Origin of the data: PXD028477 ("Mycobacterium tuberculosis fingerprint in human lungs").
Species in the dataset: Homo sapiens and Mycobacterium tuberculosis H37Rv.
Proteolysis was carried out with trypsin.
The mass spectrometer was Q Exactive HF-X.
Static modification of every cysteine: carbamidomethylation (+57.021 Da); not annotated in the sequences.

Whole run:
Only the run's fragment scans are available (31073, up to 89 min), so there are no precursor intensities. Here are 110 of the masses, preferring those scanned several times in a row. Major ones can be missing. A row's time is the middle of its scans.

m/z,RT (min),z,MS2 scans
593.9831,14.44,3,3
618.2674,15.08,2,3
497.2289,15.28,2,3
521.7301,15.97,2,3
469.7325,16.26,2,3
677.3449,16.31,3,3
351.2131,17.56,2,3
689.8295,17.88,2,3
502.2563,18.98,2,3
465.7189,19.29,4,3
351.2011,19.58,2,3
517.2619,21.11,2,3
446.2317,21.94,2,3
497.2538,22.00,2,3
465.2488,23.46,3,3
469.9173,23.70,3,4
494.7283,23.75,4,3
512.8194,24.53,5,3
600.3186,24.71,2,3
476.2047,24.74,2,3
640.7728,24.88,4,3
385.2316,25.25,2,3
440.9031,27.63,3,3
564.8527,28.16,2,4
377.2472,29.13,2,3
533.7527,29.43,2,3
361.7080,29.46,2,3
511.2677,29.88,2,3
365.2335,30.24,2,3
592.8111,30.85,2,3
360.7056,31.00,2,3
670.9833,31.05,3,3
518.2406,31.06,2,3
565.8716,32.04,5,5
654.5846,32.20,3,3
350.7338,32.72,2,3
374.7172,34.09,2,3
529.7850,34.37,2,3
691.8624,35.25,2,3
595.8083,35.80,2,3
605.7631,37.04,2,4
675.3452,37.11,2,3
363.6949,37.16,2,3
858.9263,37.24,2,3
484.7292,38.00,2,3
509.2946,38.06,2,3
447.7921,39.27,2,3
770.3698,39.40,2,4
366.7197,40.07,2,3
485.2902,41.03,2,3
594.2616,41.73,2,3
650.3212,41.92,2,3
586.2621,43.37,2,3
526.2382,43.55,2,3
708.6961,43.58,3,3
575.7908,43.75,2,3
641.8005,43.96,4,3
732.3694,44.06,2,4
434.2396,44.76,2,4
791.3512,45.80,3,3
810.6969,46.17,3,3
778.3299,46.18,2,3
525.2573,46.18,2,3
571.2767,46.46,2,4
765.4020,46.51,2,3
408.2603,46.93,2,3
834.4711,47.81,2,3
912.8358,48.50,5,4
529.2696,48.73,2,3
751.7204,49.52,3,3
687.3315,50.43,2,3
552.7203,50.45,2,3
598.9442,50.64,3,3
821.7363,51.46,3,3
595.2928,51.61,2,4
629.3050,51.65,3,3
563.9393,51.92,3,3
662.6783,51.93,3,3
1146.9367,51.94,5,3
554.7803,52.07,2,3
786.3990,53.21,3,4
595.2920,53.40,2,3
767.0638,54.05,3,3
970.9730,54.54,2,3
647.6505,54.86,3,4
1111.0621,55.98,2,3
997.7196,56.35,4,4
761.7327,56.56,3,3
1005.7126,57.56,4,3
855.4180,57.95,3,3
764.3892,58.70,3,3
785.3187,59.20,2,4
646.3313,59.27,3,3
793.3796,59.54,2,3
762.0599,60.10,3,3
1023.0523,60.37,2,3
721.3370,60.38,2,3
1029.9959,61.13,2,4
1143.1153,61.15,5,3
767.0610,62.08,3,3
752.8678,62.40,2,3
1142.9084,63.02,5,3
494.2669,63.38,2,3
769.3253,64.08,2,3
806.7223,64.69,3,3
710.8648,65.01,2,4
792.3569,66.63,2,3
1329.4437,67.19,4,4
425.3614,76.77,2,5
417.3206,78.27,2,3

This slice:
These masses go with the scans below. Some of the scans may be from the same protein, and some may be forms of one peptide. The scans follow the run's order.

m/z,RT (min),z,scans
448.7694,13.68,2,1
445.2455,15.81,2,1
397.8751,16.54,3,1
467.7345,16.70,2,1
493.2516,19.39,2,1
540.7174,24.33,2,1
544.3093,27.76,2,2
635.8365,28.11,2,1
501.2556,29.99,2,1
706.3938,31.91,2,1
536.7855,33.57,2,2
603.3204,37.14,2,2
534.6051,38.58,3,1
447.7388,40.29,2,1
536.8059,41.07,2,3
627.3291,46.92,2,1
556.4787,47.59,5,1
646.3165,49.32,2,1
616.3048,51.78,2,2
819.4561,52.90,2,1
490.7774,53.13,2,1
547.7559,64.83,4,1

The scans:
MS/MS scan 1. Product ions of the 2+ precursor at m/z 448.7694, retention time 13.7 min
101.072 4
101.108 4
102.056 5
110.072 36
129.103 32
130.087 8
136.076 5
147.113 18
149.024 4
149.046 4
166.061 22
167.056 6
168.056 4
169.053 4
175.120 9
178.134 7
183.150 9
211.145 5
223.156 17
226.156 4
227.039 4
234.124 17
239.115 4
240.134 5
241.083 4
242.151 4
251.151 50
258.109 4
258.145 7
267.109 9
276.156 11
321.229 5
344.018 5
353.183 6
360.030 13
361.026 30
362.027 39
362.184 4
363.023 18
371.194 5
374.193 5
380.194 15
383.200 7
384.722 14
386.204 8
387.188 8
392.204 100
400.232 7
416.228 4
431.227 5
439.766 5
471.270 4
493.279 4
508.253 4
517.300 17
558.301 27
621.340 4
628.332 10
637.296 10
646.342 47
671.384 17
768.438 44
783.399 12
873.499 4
Ions assigned:
* 175.120 = y1+
* 400.232 = y4+
* 471.270 = y5+
* 558.301 = y6+
* 671.384 = y7+
* 768.438 = y8+
* 384.722 = y8++
* 226.156 = b2+
* 383.200 = y4-NH3+
* 321.229 = b3-H2O+
* 101.108 = a1+
* 439.766 = precursor-H2O++
Leading candidate: KPLSAPGAR
Posterior probability: 99%
Other possibilities: -
Source protein: NADH-quinone oxidoreductase subunit H (nuoH, P9WIX1, Mycobacterium tuberculosis)

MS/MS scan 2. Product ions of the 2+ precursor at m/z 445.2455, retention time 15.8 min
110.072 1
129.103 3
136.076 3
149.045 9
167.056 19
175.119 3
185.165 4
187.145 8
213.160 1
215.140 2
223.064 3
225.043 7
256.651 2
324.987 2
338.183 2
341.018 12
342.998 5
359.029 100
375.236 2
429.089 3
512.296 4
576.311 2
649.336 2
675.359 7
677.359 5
Ions assigned:
* 175.119 = y1+
* 375.236 = y3+
* 512.296 = y4+
* 256.651 = y4++
* 675.359 = y5+
* 338.183 = y5++
* 215.140 = b2+
* 187.145 = a2+
* 110.072 = imm(H)
* 136.076 = imm(Y)
Leading candidate: TLYHTVR
Posterior probability: 90%
Other possibilities: -
Source protein: S-adenosyl-L-methionine-dependent methyltransferase (Rv2751, I6YEA3, Mycobacterium tuberculosis)

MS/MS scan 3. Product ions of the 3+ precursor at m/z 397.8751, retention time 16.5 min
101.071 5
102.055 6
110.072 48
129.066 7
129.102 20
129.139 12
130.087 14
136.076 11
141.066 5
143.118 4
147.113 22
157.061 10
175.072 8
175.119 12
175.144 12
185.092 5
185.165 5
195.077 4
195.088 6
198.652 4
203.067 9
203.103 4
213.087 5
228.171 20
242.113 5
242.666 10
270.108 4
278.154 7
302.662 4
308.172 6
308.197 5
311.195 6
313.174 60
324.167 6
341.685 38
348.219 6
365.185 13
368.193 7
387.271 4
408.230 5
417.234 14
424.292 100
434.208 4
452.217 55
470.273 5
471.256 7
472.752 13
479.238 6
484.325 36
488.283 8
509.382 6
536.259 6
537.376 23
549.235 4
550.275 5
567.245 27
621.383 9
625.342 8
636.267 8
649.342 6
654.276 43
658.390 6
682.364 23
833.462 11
Ions assigned:
* 175.119 = y1+
* 387.271 = y3+
* 484.325 = y4+
* 242.666 = y4++
* 621.383 = y5+
* 311.195 = y5++
* 833.462 = y7+
* 417.234 = y7++
* 129.066 = b2+
* 408.230 = y7-H2O++
* 472.752 = y8-H2O++
* 101.071 = a2+
* 102.055 = imm(E)
* 110.072 = imm(H)
Leading candidate: AGTEPDHPLVR
Posterior probability: 99%
Other possibilities: -
Source protein: Uncharacterized protein (Rv0613c, I6Y897, Mycobacterium tuberculosis)

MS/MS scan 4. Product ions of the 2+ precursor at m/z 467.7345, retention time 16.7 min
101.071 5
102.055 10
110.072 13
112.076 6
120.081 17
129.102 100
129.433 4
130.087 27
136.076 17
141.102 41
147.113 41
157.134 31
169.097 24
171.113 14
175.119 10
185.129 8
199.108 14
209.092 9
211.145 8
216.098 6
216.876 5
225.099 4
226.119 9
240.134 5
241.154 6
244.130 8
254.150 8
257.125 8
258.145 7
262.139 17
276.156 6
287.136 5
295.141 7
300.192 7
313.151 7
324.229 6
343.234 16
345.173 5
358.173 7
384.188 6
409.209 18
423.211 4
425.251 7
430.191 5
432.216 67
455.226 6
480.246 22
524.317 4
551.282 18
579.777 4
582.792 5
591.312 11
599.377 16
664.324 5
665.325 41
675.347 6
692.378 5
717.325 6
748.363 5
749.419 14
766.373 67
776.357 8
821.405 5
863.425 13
Ions assigned:
* 147.113 = y1+
* 262.139 = y2+
* 409.209 = y3+
* 480.246 = y4+
* 551.282 = y5+
* 665.325 = y6+
* 766.373 = y7+
* 863.425 = y8+
* 432.216 = y8++
* 169.097 = b2+
* 384.188 = b4+
* 455.226 = b5+
* 129.102 = y1-H2O+
* 130.087 = y1-NH3+
* 244.130 = y2-H2O+
* 748.363 = y7-H2O+
* 423.211 = y8-H2O++
* 141.102 = a2+
* 171.113 = internal PT-CO
* 199.108 = internal PT
* 216.098 = internal TN
* 257.125 = internal NAA
* 287.136 = internal TNA
* 295.141 = internal PTN-H2O
* 313.151 = internal PTN
* 358.173 = internal TNAA
* 120.081 = imm(F)
Leading candidate: APTNAAFDK
Posterior probability: 99%
Other possibilities: -
Source protein: Cell surface glycolipoprotein MPT83 (mpt83, P9WNF3, Mycobacterium tuberculosis)

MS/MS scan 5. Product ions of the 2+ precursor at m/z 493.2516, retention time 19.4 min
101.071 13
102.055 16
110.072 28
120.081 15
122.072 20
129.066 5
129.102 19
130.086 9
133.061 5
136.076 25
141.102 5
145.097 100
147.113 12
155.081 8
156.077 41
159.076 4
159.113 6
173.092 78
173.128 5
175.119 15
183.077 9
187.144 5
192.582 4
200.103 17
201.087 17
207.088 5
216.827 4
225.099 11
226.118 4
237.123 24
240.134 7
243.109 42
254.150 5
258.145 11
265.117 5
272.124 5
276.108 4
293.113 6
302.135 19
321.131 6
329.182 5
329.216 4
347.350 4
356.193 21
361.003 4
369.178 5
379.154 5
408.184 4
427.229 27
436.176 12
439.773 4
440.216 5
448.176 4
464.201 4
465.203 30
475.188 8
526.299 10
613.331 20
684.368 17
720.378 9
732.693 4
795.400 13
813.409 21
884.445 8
Ions assigned:
* 156.077 = y1+
* 243.109 = y2+
* 356.193 = y3+
* 427.229 = y4+
* 526.299 = y5+
* 613.331 = y6+
* 684.368 = y7+
* 813.409 = y8+
* 884.445 = y9+
* 173.092 = b2+
* 302.135 = b3+
* 225.099 = y2-H2O+
* 795.400 = y8-H2O+
* 155.081 = b2-H2O+
* 145.097 = a2+
* 159.076 = internal AS
* 183.077 = internal AE-H2O
* 201.087 = internal AE
* 240.134 = internal ASV-H2O
* 258.145 = internal ASV
* 272.124 = internal AEA
* 329.182 = internal ASVA
* 102.055 = imm(E)
* 110.072 = imm(H)
Leading candidate: TAEASVALSH
Posterior probability: 99%
Other possibilities: -
Source protein: Type 1 encapsulin shell protein (enc, I6WZG6, Mycobacterium tuberculosis)

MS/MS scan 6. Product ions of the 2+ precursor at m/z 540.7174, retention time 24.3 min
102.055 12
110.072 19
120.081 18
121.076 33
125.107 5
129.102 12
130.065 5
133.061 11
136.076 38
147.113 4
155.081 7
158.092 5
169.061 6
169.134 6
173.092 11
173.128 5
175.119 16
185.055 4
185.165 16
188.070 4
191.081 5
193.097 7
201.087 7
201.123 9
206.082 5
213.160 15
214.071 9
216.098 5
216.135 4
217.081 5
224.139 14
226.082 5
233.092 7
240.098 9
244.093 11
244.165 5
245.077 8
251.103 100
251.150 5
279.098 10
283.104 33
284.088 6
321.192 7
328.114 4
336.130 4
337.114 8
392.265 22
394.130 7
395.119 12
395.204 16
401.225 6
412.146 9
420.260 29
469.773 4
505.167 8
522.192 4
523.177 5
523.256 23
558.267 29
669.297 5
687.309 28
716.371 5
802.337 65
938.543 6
Ions assigned:
* 175.119 = y1+
* 395.204 = y3+
* 558.267 = y4+
* 687.309 = y5+
* 802.337 = y6+
* 279.098 = b2+
* 158.092 = y1-NH3+
* 669.297 = y5-H2O+
* 251.103 = a2+
* 102.055 = imm(E)
* 136.076 = imm(Y)
Leading candidate: DYDEYGYR
Posterior probability: 99%
Other possibilities: -
Source protein: Possible oxidoreductase (Rv0044c, P71701, Mycobacterium tuberculosis)

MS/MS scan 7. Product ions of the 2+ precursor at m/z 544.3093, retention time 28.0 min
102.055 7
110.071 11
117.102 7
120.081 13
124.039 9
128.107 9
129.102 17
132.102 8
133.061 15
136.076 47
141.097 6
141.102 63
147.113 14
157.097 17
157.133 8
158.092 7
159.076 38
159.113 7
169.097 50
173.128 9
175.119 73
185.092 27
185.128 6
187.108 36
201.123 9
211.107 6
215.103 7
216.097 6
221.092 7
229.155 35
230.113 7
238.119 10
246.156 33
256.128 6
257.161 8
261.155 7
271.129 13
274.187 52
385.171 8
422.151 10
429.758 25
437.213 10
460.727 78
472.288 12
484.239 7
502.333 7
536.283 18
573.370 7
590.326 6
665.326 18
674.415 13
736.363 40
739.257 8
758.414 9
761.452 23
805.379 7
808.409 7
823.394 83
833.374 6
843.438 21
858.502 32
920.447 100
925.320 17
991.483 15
Ions assigned:
* 175.119 = y1+
* 502.333 = y4+
* 573.370 = y5+
* 674.415 = y6+
* 761.452 = y7+
* 858.502 = y8+
* 429.758 = y8++
* 159.076 = b2+
* 230.113 = b3+
* 158.092 = y1-NH3+
Leading candidate: TGAPSTATILR
Posterior probability: 99%
Other possibilities: -
Source protein: Alpha-(1->3)-arabinofuranosyltransferase (aftC, P9WMZ7, Mycobacterium tuberculosis)
Probable co-eluting peptide: PAPSAEVFDR (2+), giving b2+ 169.097, y3+ 437.213, y4+ 536.283, y5+ 665.326, y6+ 736.363, y7+ 823.394, y8+ 920.447, y9+ 991.483

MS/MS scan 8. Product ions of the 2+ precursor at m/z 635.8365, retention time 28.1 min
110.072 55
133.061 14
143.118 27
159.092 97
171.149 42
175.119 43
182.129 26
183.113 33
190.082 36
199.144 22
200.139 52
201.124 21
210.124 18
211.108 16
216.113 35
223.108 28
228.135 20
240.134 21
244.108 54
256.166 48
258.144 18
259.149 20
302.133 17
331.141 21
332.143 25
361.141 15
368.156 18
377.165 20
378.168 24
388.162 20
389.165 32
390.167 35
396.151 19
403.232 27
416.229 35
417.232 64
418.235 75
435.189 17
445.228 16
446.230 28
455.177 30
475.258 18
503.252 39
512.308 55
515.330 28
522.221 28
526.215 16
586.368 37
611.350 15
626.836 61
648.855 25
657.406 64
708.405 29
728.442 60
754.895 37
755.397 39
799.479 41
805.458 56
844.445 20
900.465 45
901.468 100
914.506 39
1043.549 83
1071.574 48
Ions assigned:
* 175.119 = y1+
* 515.330 = y5+
* 586.368 = y6+
* 657.406 = y7+
* 728.442 = y8+
* 799.479 = y9+
* 914.506 = y10+
* 1043.549 = y11+
* 228.135 = b2+
* 210.124 = b2-H2O+
* 211.108 = b2-NH3+
* 455.177 = b4-NH3+
* 526.215 = b5-NH3+
* 200.139 = a2+
* 626.836 = precursor-H2O++
Leading candidate: QVEDAAAAGAVIR
Posterior probability: 90%
Other possibilities: -
Source protein: Succinate-semialdehyde dehydrogenase [NADP(+)] 1 (gabD1, P9WNX9, Mycobacterium tuberculosis)

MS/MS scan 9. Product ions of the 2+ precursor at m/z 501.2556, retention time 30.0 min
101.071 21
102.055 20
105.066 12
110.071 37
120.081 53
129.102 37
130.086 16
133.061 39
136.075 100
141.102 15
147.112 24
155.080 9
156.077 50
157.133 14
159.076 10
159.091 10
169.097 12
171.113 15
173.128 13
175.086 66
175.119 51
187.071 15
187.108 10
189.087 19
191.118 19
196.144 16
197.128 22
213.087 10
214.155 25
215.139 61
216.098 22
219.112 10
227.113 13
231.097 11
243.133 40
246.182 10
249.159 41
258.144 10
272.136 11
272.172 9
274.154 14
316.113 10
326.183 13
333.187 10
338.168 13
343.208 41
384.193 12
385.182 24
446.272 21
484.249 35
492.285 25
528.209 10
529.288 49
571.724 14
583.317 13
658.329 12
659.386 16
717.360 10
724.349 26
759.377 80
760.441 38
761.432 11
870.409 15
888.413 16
Ions assigned:
* 175.119 = y1+
* 343.208 = y3+
* 529.288 = y4+
* 658.329 = y5+
* 759.377 = y6+
* 888.413 = y7+
* 243.133 = b2+
* 326.183 = y3-NH3+
* 870.409 = y7-H2O+
* 215.139 = a2+
* 102.055 = imm(E)
* 159.091 = imm(W)
Leading candidate: LETEWPAR
Posterior probability: 99%
Other possibilities: -
Source protein: Uncharacterized protein (Rv0613c, I6Y897, Mycobacterium tuberculosis)

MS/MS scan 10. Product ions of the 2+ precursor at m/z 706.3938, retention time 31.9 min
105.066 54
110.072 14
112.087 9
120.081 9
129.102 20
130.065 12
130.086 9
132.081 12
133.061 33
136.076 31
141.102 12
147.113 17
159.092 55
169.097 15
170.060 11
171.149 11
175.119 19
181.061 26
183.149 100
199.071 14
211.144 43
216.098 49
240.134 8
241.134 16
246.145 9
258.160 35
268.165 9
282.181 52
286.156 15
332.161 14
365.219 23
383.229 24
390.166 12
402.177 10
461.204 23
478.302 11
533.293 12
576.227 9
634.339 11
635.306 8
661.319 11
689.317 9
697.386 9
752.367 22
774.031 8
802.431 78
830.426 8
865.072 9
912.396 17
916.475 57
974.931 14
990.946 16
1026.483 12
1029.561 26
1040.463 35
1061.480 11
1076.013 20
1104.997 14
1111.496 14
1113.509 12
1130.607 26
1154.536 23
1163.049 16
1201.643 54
Ions assigned:
* 147.113 = y1+
* 533.293 = y5+
* 634.339 = y6+
* 802.431 = y8+
* 916.475 = y9+
* 1029.561 = y10+
* 1130.607 = y11+
* 1201.643 = y12+
* 211.144 = b2+
* 282.181 = b3+
* 383.229 = b4+
* 129.102 = y1-H2O+
* 130.086 = y1-NH3+
* 365.219 = b4-H2O+
* 478.302 = b5-H2O+
* 183.149 = a2+
* 697.386 = precursor-H2O++
Leading candidate: PIATINPATGETVK
Posterior probability: 99%
Other possibilities: -
Source protein: Succinate-semialdehyde dehydrogenase [NADP(+)] 1 (gabD1, P9WNX9, Mycobacterium tuberculosis)
Probable co-eluting peptide: VSLAGACGVGGYGSR (2+), giving y1+ 175.119, y8+ 752.367, y9+ 912.396, y11+ 1040.463, y12+ 1111.496

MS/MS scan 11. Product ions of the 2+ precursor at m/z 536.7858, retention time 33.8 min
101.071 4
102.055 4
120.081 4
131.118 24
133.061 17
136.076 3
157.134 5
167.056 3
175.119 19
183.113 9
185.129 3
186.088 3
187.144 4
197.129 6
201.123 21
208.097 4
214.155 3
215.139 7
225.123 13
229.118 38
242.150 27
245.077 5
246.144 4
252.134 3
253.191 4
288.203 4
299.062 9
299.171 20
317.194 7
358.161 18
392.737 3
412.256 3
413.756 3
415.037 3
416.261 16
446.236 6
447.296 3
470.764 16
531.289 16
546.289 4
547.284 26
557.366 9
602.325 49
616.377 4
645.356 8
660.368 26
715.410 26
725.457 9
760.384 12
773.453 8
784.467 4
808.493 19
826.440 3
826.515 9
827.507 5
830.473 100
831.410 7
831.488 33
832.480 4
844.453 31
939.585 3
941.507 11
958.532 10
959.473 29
Ions assigned:
* 175.119 = y1+
* 288.203 = y2+
* 416.261 = y3+
* 531.289 = y4+
* 602.325 = y5+
* 715.410 = y6+
* 844.453 = y7+
* 959.473 = y8+
* 229.118 = b2+
* 358.161 = b3+
* 826.440 = y7-H2O+
* 201.123 = a2+
* 101.071 = imm(Q)
* 102.055 = imm(E)
Leading candidate: LDELADQLR
Posterior probability: 99%
Other possibilities: -
Source protein: Possible ketoacyl reductase (Rv1544, Q10782, Mycobacterium tuberculosis)
Probable co-eluting peptide: IQGLLTEAAR (2+), giving b2+ 242.150, b3+ 299.171, y3+ 317.194, b4+ 412.256, y4+ 446.236, y5+ 547.284, y6+ 660.368, y7+ 773.453, y8+ 830.473, y9+ 958.532

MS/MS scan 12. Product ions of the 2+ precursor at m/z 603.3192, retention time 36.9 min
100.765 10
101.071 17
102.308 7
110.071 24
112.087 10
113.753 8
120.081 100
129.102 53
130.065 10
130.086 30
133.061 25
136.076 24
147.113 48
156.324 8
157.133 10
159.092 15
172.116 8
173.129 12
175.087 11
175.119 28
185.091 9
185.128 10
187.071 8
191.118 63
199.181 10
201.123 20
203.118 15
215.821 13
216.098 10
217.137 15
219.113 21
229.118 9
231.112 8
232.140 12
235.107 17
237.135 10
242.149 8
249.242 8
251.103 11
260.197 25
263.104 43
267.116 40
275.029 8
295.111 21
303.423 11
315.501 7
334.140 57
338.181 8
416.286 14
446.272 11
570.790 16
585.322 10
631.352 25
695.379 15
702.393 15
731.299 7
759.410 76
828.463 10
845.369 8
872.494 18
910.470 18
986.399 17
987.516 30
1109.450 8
Ions assigned:
* 175.119 = y1+
* 446.272 = y4+
* 631.352 = y6+
* 702.393 = y7+
* 759.410 = y8+
* 872.494 = y9+
* 987.516 = y10+
* 219.113 = b2+
* 334.140 = b3+
* 191.118 = a2+
* 242.149 = internal LGA
* 101.071 = imm(Q)
* 112.087 = imm(R-NH3)
* 120.081 = imm(F)
Leading candidate: AFDLGAGQGTIR
Posterior probability: 99%
Other possibilities: -
Source protein: Probable lipoprotein LpqX (lpqX, O33224, Mycobacterium tuberculosis)

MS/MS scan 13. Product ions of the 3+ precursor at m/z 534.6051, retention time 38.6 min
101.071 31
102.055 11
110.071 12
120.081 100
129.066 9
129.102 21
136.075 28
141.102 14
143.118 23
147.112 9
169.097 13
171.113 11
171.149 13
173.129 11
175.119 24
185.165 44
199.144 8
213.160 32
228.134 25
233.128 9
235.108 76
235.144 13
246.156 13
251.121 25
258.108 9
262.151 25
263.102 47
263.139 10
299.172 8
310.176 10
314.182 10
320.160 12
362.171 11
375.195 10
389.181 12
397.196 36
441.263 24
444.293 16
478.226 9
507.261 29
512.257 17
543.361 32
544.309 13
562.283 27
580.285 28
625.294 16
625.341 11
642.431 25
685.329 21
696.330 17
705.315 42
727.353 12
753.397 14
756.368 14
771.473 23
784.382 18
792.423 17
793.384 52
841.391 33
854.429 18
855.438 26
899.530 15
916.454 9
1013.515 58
Ions assigned:
* 175.119 = y1+
* 246.156 = y2+
* 375.195 = y3+
* 512.257 = y4+
* 625.341 = y5+
* 753.397 = y6+
* 916.454 = y7+
* 1013.515 = y8+
* 507.261 = y8++
* 263.102 = b2+
* 362.171 = b3+
* 562.283 = y9-H2O++
* 235.108 = a2+
* 389.181 = internal QPY
* 101.071 = imm(Q)
* 102.055 = imm(E)
* 110.071 = imm(H)
* 120.081 = imm(F)
* 136.075 = imm(Y)
Leading candidate: DFVVQPYQIHEAR
Posterior probability: 99%
Other possibilities: -
Source protein: Indole-3-glycerol phosphate synthase (trpC, P9WFX7, Mycobacterium tuberculosis)
Probable co-eluting peptide: GIQEVVIVGR (2+), giving b2+ 171.113, b3+ 299.172, y4+ 444.293, y5+ 543.361, y6+ 642.431, y7+ 771.473, y8+ 899.530

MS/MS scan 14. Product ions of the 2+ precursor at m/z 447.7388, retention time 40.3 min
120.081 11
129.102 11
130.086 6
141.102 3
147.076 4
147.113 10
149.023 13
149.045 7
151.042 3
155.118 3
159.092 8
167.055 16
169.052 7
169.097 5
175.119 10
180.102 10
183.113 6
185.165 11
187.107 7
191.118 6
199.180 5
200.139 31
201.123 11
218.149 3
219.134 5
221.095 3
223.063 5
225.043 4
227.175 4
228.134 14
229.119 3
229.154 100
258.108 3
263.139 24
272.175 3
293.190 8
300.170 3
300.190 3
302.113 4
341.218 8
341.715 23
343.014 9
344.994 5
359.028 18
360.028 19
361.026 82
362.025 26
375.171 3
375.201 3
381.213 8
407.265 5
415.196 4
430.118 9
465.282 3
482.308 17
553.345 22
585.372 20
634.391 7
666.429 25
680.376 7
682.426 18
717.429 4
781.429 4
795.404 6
Ions assigned:
* 147.113 = y1+
* 218.149 = y2+
* 381.213 = y3+
* 680.376 = y5+
* 795.404 = y6+
* 129.102 = y1-H2O+
* 130.086 = y1-NH3+
* 200.139 = y2-H2O+
* 201.123 = y2-NH3+
* 187.107 = a2+
* 159.092 = imm(W)
Leading candidate: VDWLYAK
Posterior probability: 90%
Other possibilities: -
Source protein: Uncharacterized protein (Rv0613c, I6Y897, Mycobacterium tuberculosis)

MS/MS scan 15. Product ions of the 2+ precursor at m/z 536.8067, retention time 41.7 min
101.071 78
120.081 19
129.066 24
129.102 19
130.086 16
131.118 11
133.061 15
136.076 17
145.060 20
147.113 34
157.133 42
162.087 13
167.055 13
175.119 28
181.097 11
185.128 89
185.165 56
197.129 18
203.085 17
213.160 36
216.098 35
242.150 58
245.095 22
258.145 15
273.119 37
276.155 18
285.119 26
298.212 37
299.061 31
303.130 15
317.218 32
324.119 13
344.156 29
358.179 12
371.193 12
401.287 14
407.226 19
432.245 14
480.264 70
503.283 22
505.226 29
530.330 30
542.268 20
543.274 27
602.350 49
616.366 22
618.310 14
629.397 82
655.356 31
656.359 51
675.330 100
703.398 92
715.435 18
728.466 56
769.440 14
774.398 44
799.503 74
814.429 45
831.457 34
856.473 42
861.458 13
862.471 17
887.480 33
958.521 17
Ions assigned:
* 147.113 = y1+
* 317.218 = y3+
* 432.245 = y4+
* 503.283 = y5+
* 616.366 = y6+
* 703.398 = y7+
* 831.457 = y8+
* 129.066 = b2+
* 242.150 = b3+
* 129.102 = y1-H2O+
* 130.086 = y1-NH3+
* 814.429 = y8-NH3+
* 407.226 = y8-H2O++
* 101.071 = a2+
Leading candidate: GALQSLADGIK
Posterior probability: 90%
Other possibilities: -
Source protein: NADH-quinone oxidoreductase subunit H (nuoH, P9WIX1, Mycobacterium tuberculosis)
Probable co-eluting peptide: LALVGLGGDEK (2+), giving b2+ 185.128, y2+ 276.155, b3+ 298.212, y5+ 505.226, y6+ 618.310, y7+ 675.330, y8+ 774.398, y9+ 887.480, y10+ 958.521

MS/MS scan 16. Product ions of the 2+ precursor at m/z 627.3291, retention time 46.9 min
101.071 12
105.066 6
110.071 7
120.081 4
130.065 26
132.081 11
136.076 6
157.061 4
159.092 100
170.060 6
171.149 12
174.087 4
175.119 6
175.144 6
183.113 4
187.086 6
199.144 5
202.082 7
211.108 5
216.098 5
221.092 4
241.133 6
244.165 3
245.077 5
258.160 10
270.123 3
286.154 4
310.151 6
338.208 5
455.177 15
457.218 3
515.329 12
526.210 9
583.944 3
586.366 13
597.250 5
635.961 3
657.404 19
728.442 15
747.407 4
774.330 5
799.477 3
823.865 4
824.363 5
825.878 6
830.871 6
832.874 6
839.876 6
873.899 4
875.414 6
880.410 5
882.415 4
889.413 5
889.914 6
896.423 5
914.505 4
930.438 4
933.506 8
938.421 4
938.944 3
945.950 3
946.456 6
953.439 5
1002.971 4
Compared with scan 8, this peptide measures about 17.01 Da lighter. Shared peaks include that scan's y1+, y5+, y6+, y7+, y8+, y9+ and y10+.
Ions assigned:
* 175.119 = y1+
* 515.329 = y5+
* 586.366 = y6+
* 657.404 = y7+
* 728.442 = y8+
* 799.477 = y9+
* 914.505 = y10+
* 211.108 = b2+
* 455.177 = b4+
* 526.210 = b5+
* 597.250 = b6+
* 183.113 = a2+
* 101.071 = imm(Q)
Leading candidate: (-17.03)-QVEDAAAAGAVIR
Posterior probability: 99%
Other possibilities: -
Source protein: Succinate-semialdehyde dehydrogenase [NADP(+)] 1 (gabD1, P9WNX9, Mycobacterium tuberculosis)

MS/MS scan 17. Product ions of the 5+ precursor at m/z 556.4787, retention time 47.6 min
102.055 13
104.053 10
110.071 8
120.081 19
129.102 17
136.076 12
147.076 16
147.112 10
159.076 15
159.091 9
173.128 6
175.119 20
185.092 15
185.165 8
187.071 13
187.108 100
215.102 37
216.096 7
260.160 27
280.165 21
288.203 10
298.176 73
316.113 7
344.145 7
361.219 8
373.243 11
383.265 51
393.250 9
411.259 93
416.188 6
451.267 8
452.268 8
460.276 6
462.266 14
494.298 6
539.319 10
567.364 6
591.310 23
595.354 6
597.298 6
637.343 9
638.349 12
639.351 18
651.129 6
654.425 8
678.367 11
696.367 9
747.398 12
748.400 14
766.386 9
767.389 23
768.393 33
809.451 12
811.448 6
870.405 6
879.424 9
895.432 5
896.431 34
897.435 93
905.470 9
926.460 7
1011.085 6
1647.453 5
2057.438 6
Ions assigned: nothing assigned
Leading candidate: unknown
A peptide near this m/z would explain some peaks: DVEEWYIR (2+), giving y1+ 175.119, b2+ 215.102, y2+ 288.203, b3+ 344.145, y3+ 451.267, y4+ 637.343, y5+ 766.386, y6+ 895.432

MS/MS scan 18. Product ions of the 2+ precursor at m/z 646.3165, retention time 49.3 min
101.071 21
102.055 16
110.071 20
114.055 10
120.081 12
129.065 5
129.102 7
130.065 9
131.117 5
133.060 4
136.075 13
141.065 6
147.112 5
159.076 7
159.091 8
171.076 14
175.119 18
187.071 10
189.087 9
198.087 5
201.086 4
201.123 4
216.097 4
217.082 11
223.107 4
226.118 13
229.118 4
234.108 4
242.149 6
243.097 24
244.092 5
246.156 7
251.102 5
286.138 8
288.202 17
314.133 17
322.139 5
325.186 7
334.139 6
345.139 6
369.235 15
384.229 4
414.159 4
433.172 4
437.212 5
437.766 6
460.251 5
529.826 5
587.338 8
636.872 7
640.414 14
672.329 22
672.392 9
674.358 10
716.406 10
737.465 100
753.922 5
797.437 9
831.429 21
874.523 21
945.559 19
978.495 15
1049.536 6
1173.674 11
Ions assigned:
* 175.119 = y1+
* 246.156 = y2+
* 716.406 = y7+
* 831.429 = y8+
* 978.495 = y9+
* 1049.536 = y10+
* 114.055 = b1+
* 243.097 = b2+
* 314.133 = b3+
* 286.138 = a3+
* 242.149 = internal AVA
* 334.139 = internal AFD
* 101.071 = imm(Q)
* 102.055 = imm(E)
* 120.081 = imm(F)
Leading candidate: (+42.01)-AEAFDATQAVAR
Posterior probability: 99%
Other possibilities: -
Source protein: Uncharacterized protein (Rv0613c, I6Y897, Mycobacterium tuberculosis)
Probable co-eluting peptide: TDQSYAVDIAHPPAALLR (3+), giving b2+ 217.082, y2+ 288.202, b3+ 345.139, y6+ 640.414, y7+ 737.465, y8+ 874.523, y9+ 945.559, y11+ 1173.674

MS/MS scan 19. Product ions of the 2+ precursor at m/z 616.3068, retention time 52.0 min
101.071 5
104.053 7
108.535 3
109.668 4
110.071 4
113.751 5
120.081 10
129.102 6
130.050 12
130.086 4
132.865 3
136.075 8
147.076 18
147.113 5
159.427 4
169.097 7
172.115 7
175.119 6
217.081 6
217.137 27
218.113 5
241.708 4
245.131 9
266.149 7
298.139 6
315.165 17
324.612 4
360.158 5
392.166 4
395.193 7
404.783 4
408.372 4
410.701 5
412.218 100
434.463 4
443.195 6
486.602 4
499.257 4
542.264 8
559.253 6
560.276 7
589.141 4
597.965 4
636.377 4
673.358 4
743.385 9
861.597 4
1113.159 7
Ions assigned:
* 147.076 = y1+
* 218.113 = y2+
* 315.165 = y3+
* 412.218 = y4+
* 559.253 = y5+
* 245.131 = b2+
* 360.158 = b3+
* 560.276 = b5+
* 673.358 = b6+
* 130.050 = y1-NH3+
* 298.139 = y3-NH3+
* 395.193 = y4-NH3+
* 443.195 = b4-H2O+
* 542.264 = b5-H2O+
* 217.137 = a2+
* 169.097 = internal PA
* 217.081 = internal DT
* 266.149 = internal PPA
* 101.071 = imm(Q)
* 104.053 = imm(M)
Leading candidate: MIDTVLM(+15.99)PPAQ
Posterior probability: 99%
Other possibilities: -
Source protein: Cell surface glycolipoprotein MPT83 (mpt83, P9WNF3, Mycobacterium tuberculosis)

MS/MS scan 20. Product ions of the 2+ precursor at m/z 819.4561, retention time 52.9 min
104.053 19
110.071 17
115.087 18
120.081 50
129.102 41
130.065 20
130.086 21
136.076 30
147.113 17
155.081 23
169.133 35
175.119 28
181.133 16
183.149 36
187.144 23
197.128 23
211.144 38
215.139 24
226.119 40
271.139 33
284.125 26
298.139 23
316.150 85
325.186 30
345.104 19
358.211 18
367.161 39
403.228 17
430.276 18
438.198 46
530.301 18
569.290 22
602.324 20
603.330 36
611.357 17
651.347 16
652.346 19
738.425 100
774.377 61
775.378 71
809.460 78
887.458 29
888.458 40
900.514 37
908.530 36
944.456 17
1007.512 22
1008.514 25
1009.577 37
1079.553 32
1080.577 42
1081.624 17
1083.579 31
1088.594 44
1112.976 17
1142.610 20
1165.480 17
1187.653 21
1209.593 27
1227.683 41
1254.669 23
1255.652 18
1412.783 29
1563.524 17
Ions assigned:
* 175.119 = y1+
* 738.425 = y8+
* 809.460 = y9+
* 908.530 = y10+
* 1009.577 = y11+
* 1227.683 = y13+
* 298.139 = b3+
* 120.081 = imm(F)
Leading candidate: AEPIFATVAPGVAAAPR
Posterior probability: 90%
Other possibilities: -
Source protein: Probable 6-phosphogluconate dehydrogenase,decarboxylating Gnd2 (gnd2, O06574, Mycobacterium tuberculosis)

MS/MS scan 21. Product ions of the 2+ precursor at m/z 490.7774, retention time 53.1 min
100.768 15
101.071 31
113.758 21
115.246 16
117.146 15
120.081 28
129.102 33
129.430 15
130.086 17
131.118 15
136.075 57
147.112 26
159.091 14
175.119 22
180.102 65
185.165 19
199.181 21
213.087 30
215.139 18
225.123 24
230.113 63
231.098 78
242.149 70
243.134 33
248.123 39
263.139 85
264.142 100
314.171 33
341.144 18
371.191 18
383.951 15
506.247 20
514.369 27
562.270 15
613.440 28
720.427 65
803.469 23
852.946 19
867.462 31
Ions assigned: nothing assigned
Leading candidate: no reliable match

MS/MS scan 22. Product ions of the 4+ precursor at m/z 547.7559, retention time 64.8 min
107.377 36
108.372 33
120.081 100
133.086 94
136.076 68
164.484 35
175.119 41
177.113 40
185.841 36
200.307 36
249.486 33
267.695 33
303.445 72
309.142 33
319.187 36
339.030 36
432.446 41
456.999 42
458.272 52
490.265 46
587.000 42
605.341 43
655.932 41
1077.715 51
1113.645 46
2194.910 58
Ions assigned: nothing assigned
Leading candidate: no peptide assigned

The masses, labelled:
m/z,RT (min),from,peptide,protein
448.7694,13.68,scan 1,KPLSAPGAR,nuoH
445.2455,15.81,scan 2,TLYHTVR,S-adenosyl-L-methionine-dependent methyltransferase (I6YEA3)
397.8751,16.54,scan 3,AGTEPDHPLVR,Uncharacterized protein (I6Y897)
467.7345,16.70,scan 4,APTNAAFDK,mpt83
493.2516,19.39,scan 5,TAEASVALSH,enc
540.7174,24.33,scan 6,DYDEYGYR,Possible oxidoreductase (P71701)
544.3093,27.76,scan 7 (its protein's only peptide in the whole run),TGAPSTATILR,aftC (rests on one peptide)
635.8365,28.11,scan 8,QVEDAAAAGAVIR,gabD1
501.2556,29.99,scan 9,LETEWPAR,Uncharacterized protein (I6Y897)
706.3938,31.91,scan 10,PIATINPATGETVK,gabD1
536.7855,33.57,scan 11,LDELADQLR,Possible ketoacyl reductase (Q10782)
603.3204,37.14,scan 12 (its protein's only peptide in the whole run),AFDLGAGQGTIR,lpqX (rests on one peptide)
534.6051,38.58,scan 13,DFVVQPYQIHEAR,trpC
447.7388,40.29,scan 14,VDWLYAK,Uncharacterized protein (I6Y897)
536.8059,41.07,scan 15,GALQSLADGIK,nuoH
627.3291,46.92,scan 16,(-17.03)-QVEDAAAAGAVIR,gabD1
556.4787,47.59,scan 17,unknown,-
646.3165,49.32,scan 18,(+42.01)-AEAFDATQAVAR,Uncharacterized protein (I6Y897)
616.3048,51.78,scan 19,MIDTVLM(+15.99)PPAQ,mpt83
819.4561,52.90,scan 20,AEPIFATVAPGVAAAPR,gnd2
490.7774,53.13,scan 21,unknown,-
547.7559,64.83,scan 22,unknown,-

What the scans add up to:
- Scans 1 and 15: 2 peptides of NADH-quinone oxidoreductase subunit H (nuoH, P9WIX1, Mycobacterium tuberculosis). These scans cover residues 54-64 and 369-377 of its 410 residues.
- Scans 3, 9, 14 and 18: 4 peptides of Uncharacterized protein (Rv0613c, I6Y897, Mycobacterium tuberculosis). These scans cover residues 2-13, 47-54, 424-434 and 477-483 of its 855 residues.
- Scans 4 and 19: 2 peptides of Cell surface glycolipoprotein MPT83 (mpt83, P9WNF3, Mycobacterium tuberculosis). These scans cover residues 126-134 and 210-220 of its 220 residues.
- Scans 8, 10 and 16: 2 peptides of Succinate-semialdehyde dehydrogenase [NADP(+)] 1 (gabD1, P9WNX9, Mycobacterium tuberculosis). These scans cover residues 2-15 and 319-331 of its 457 residues.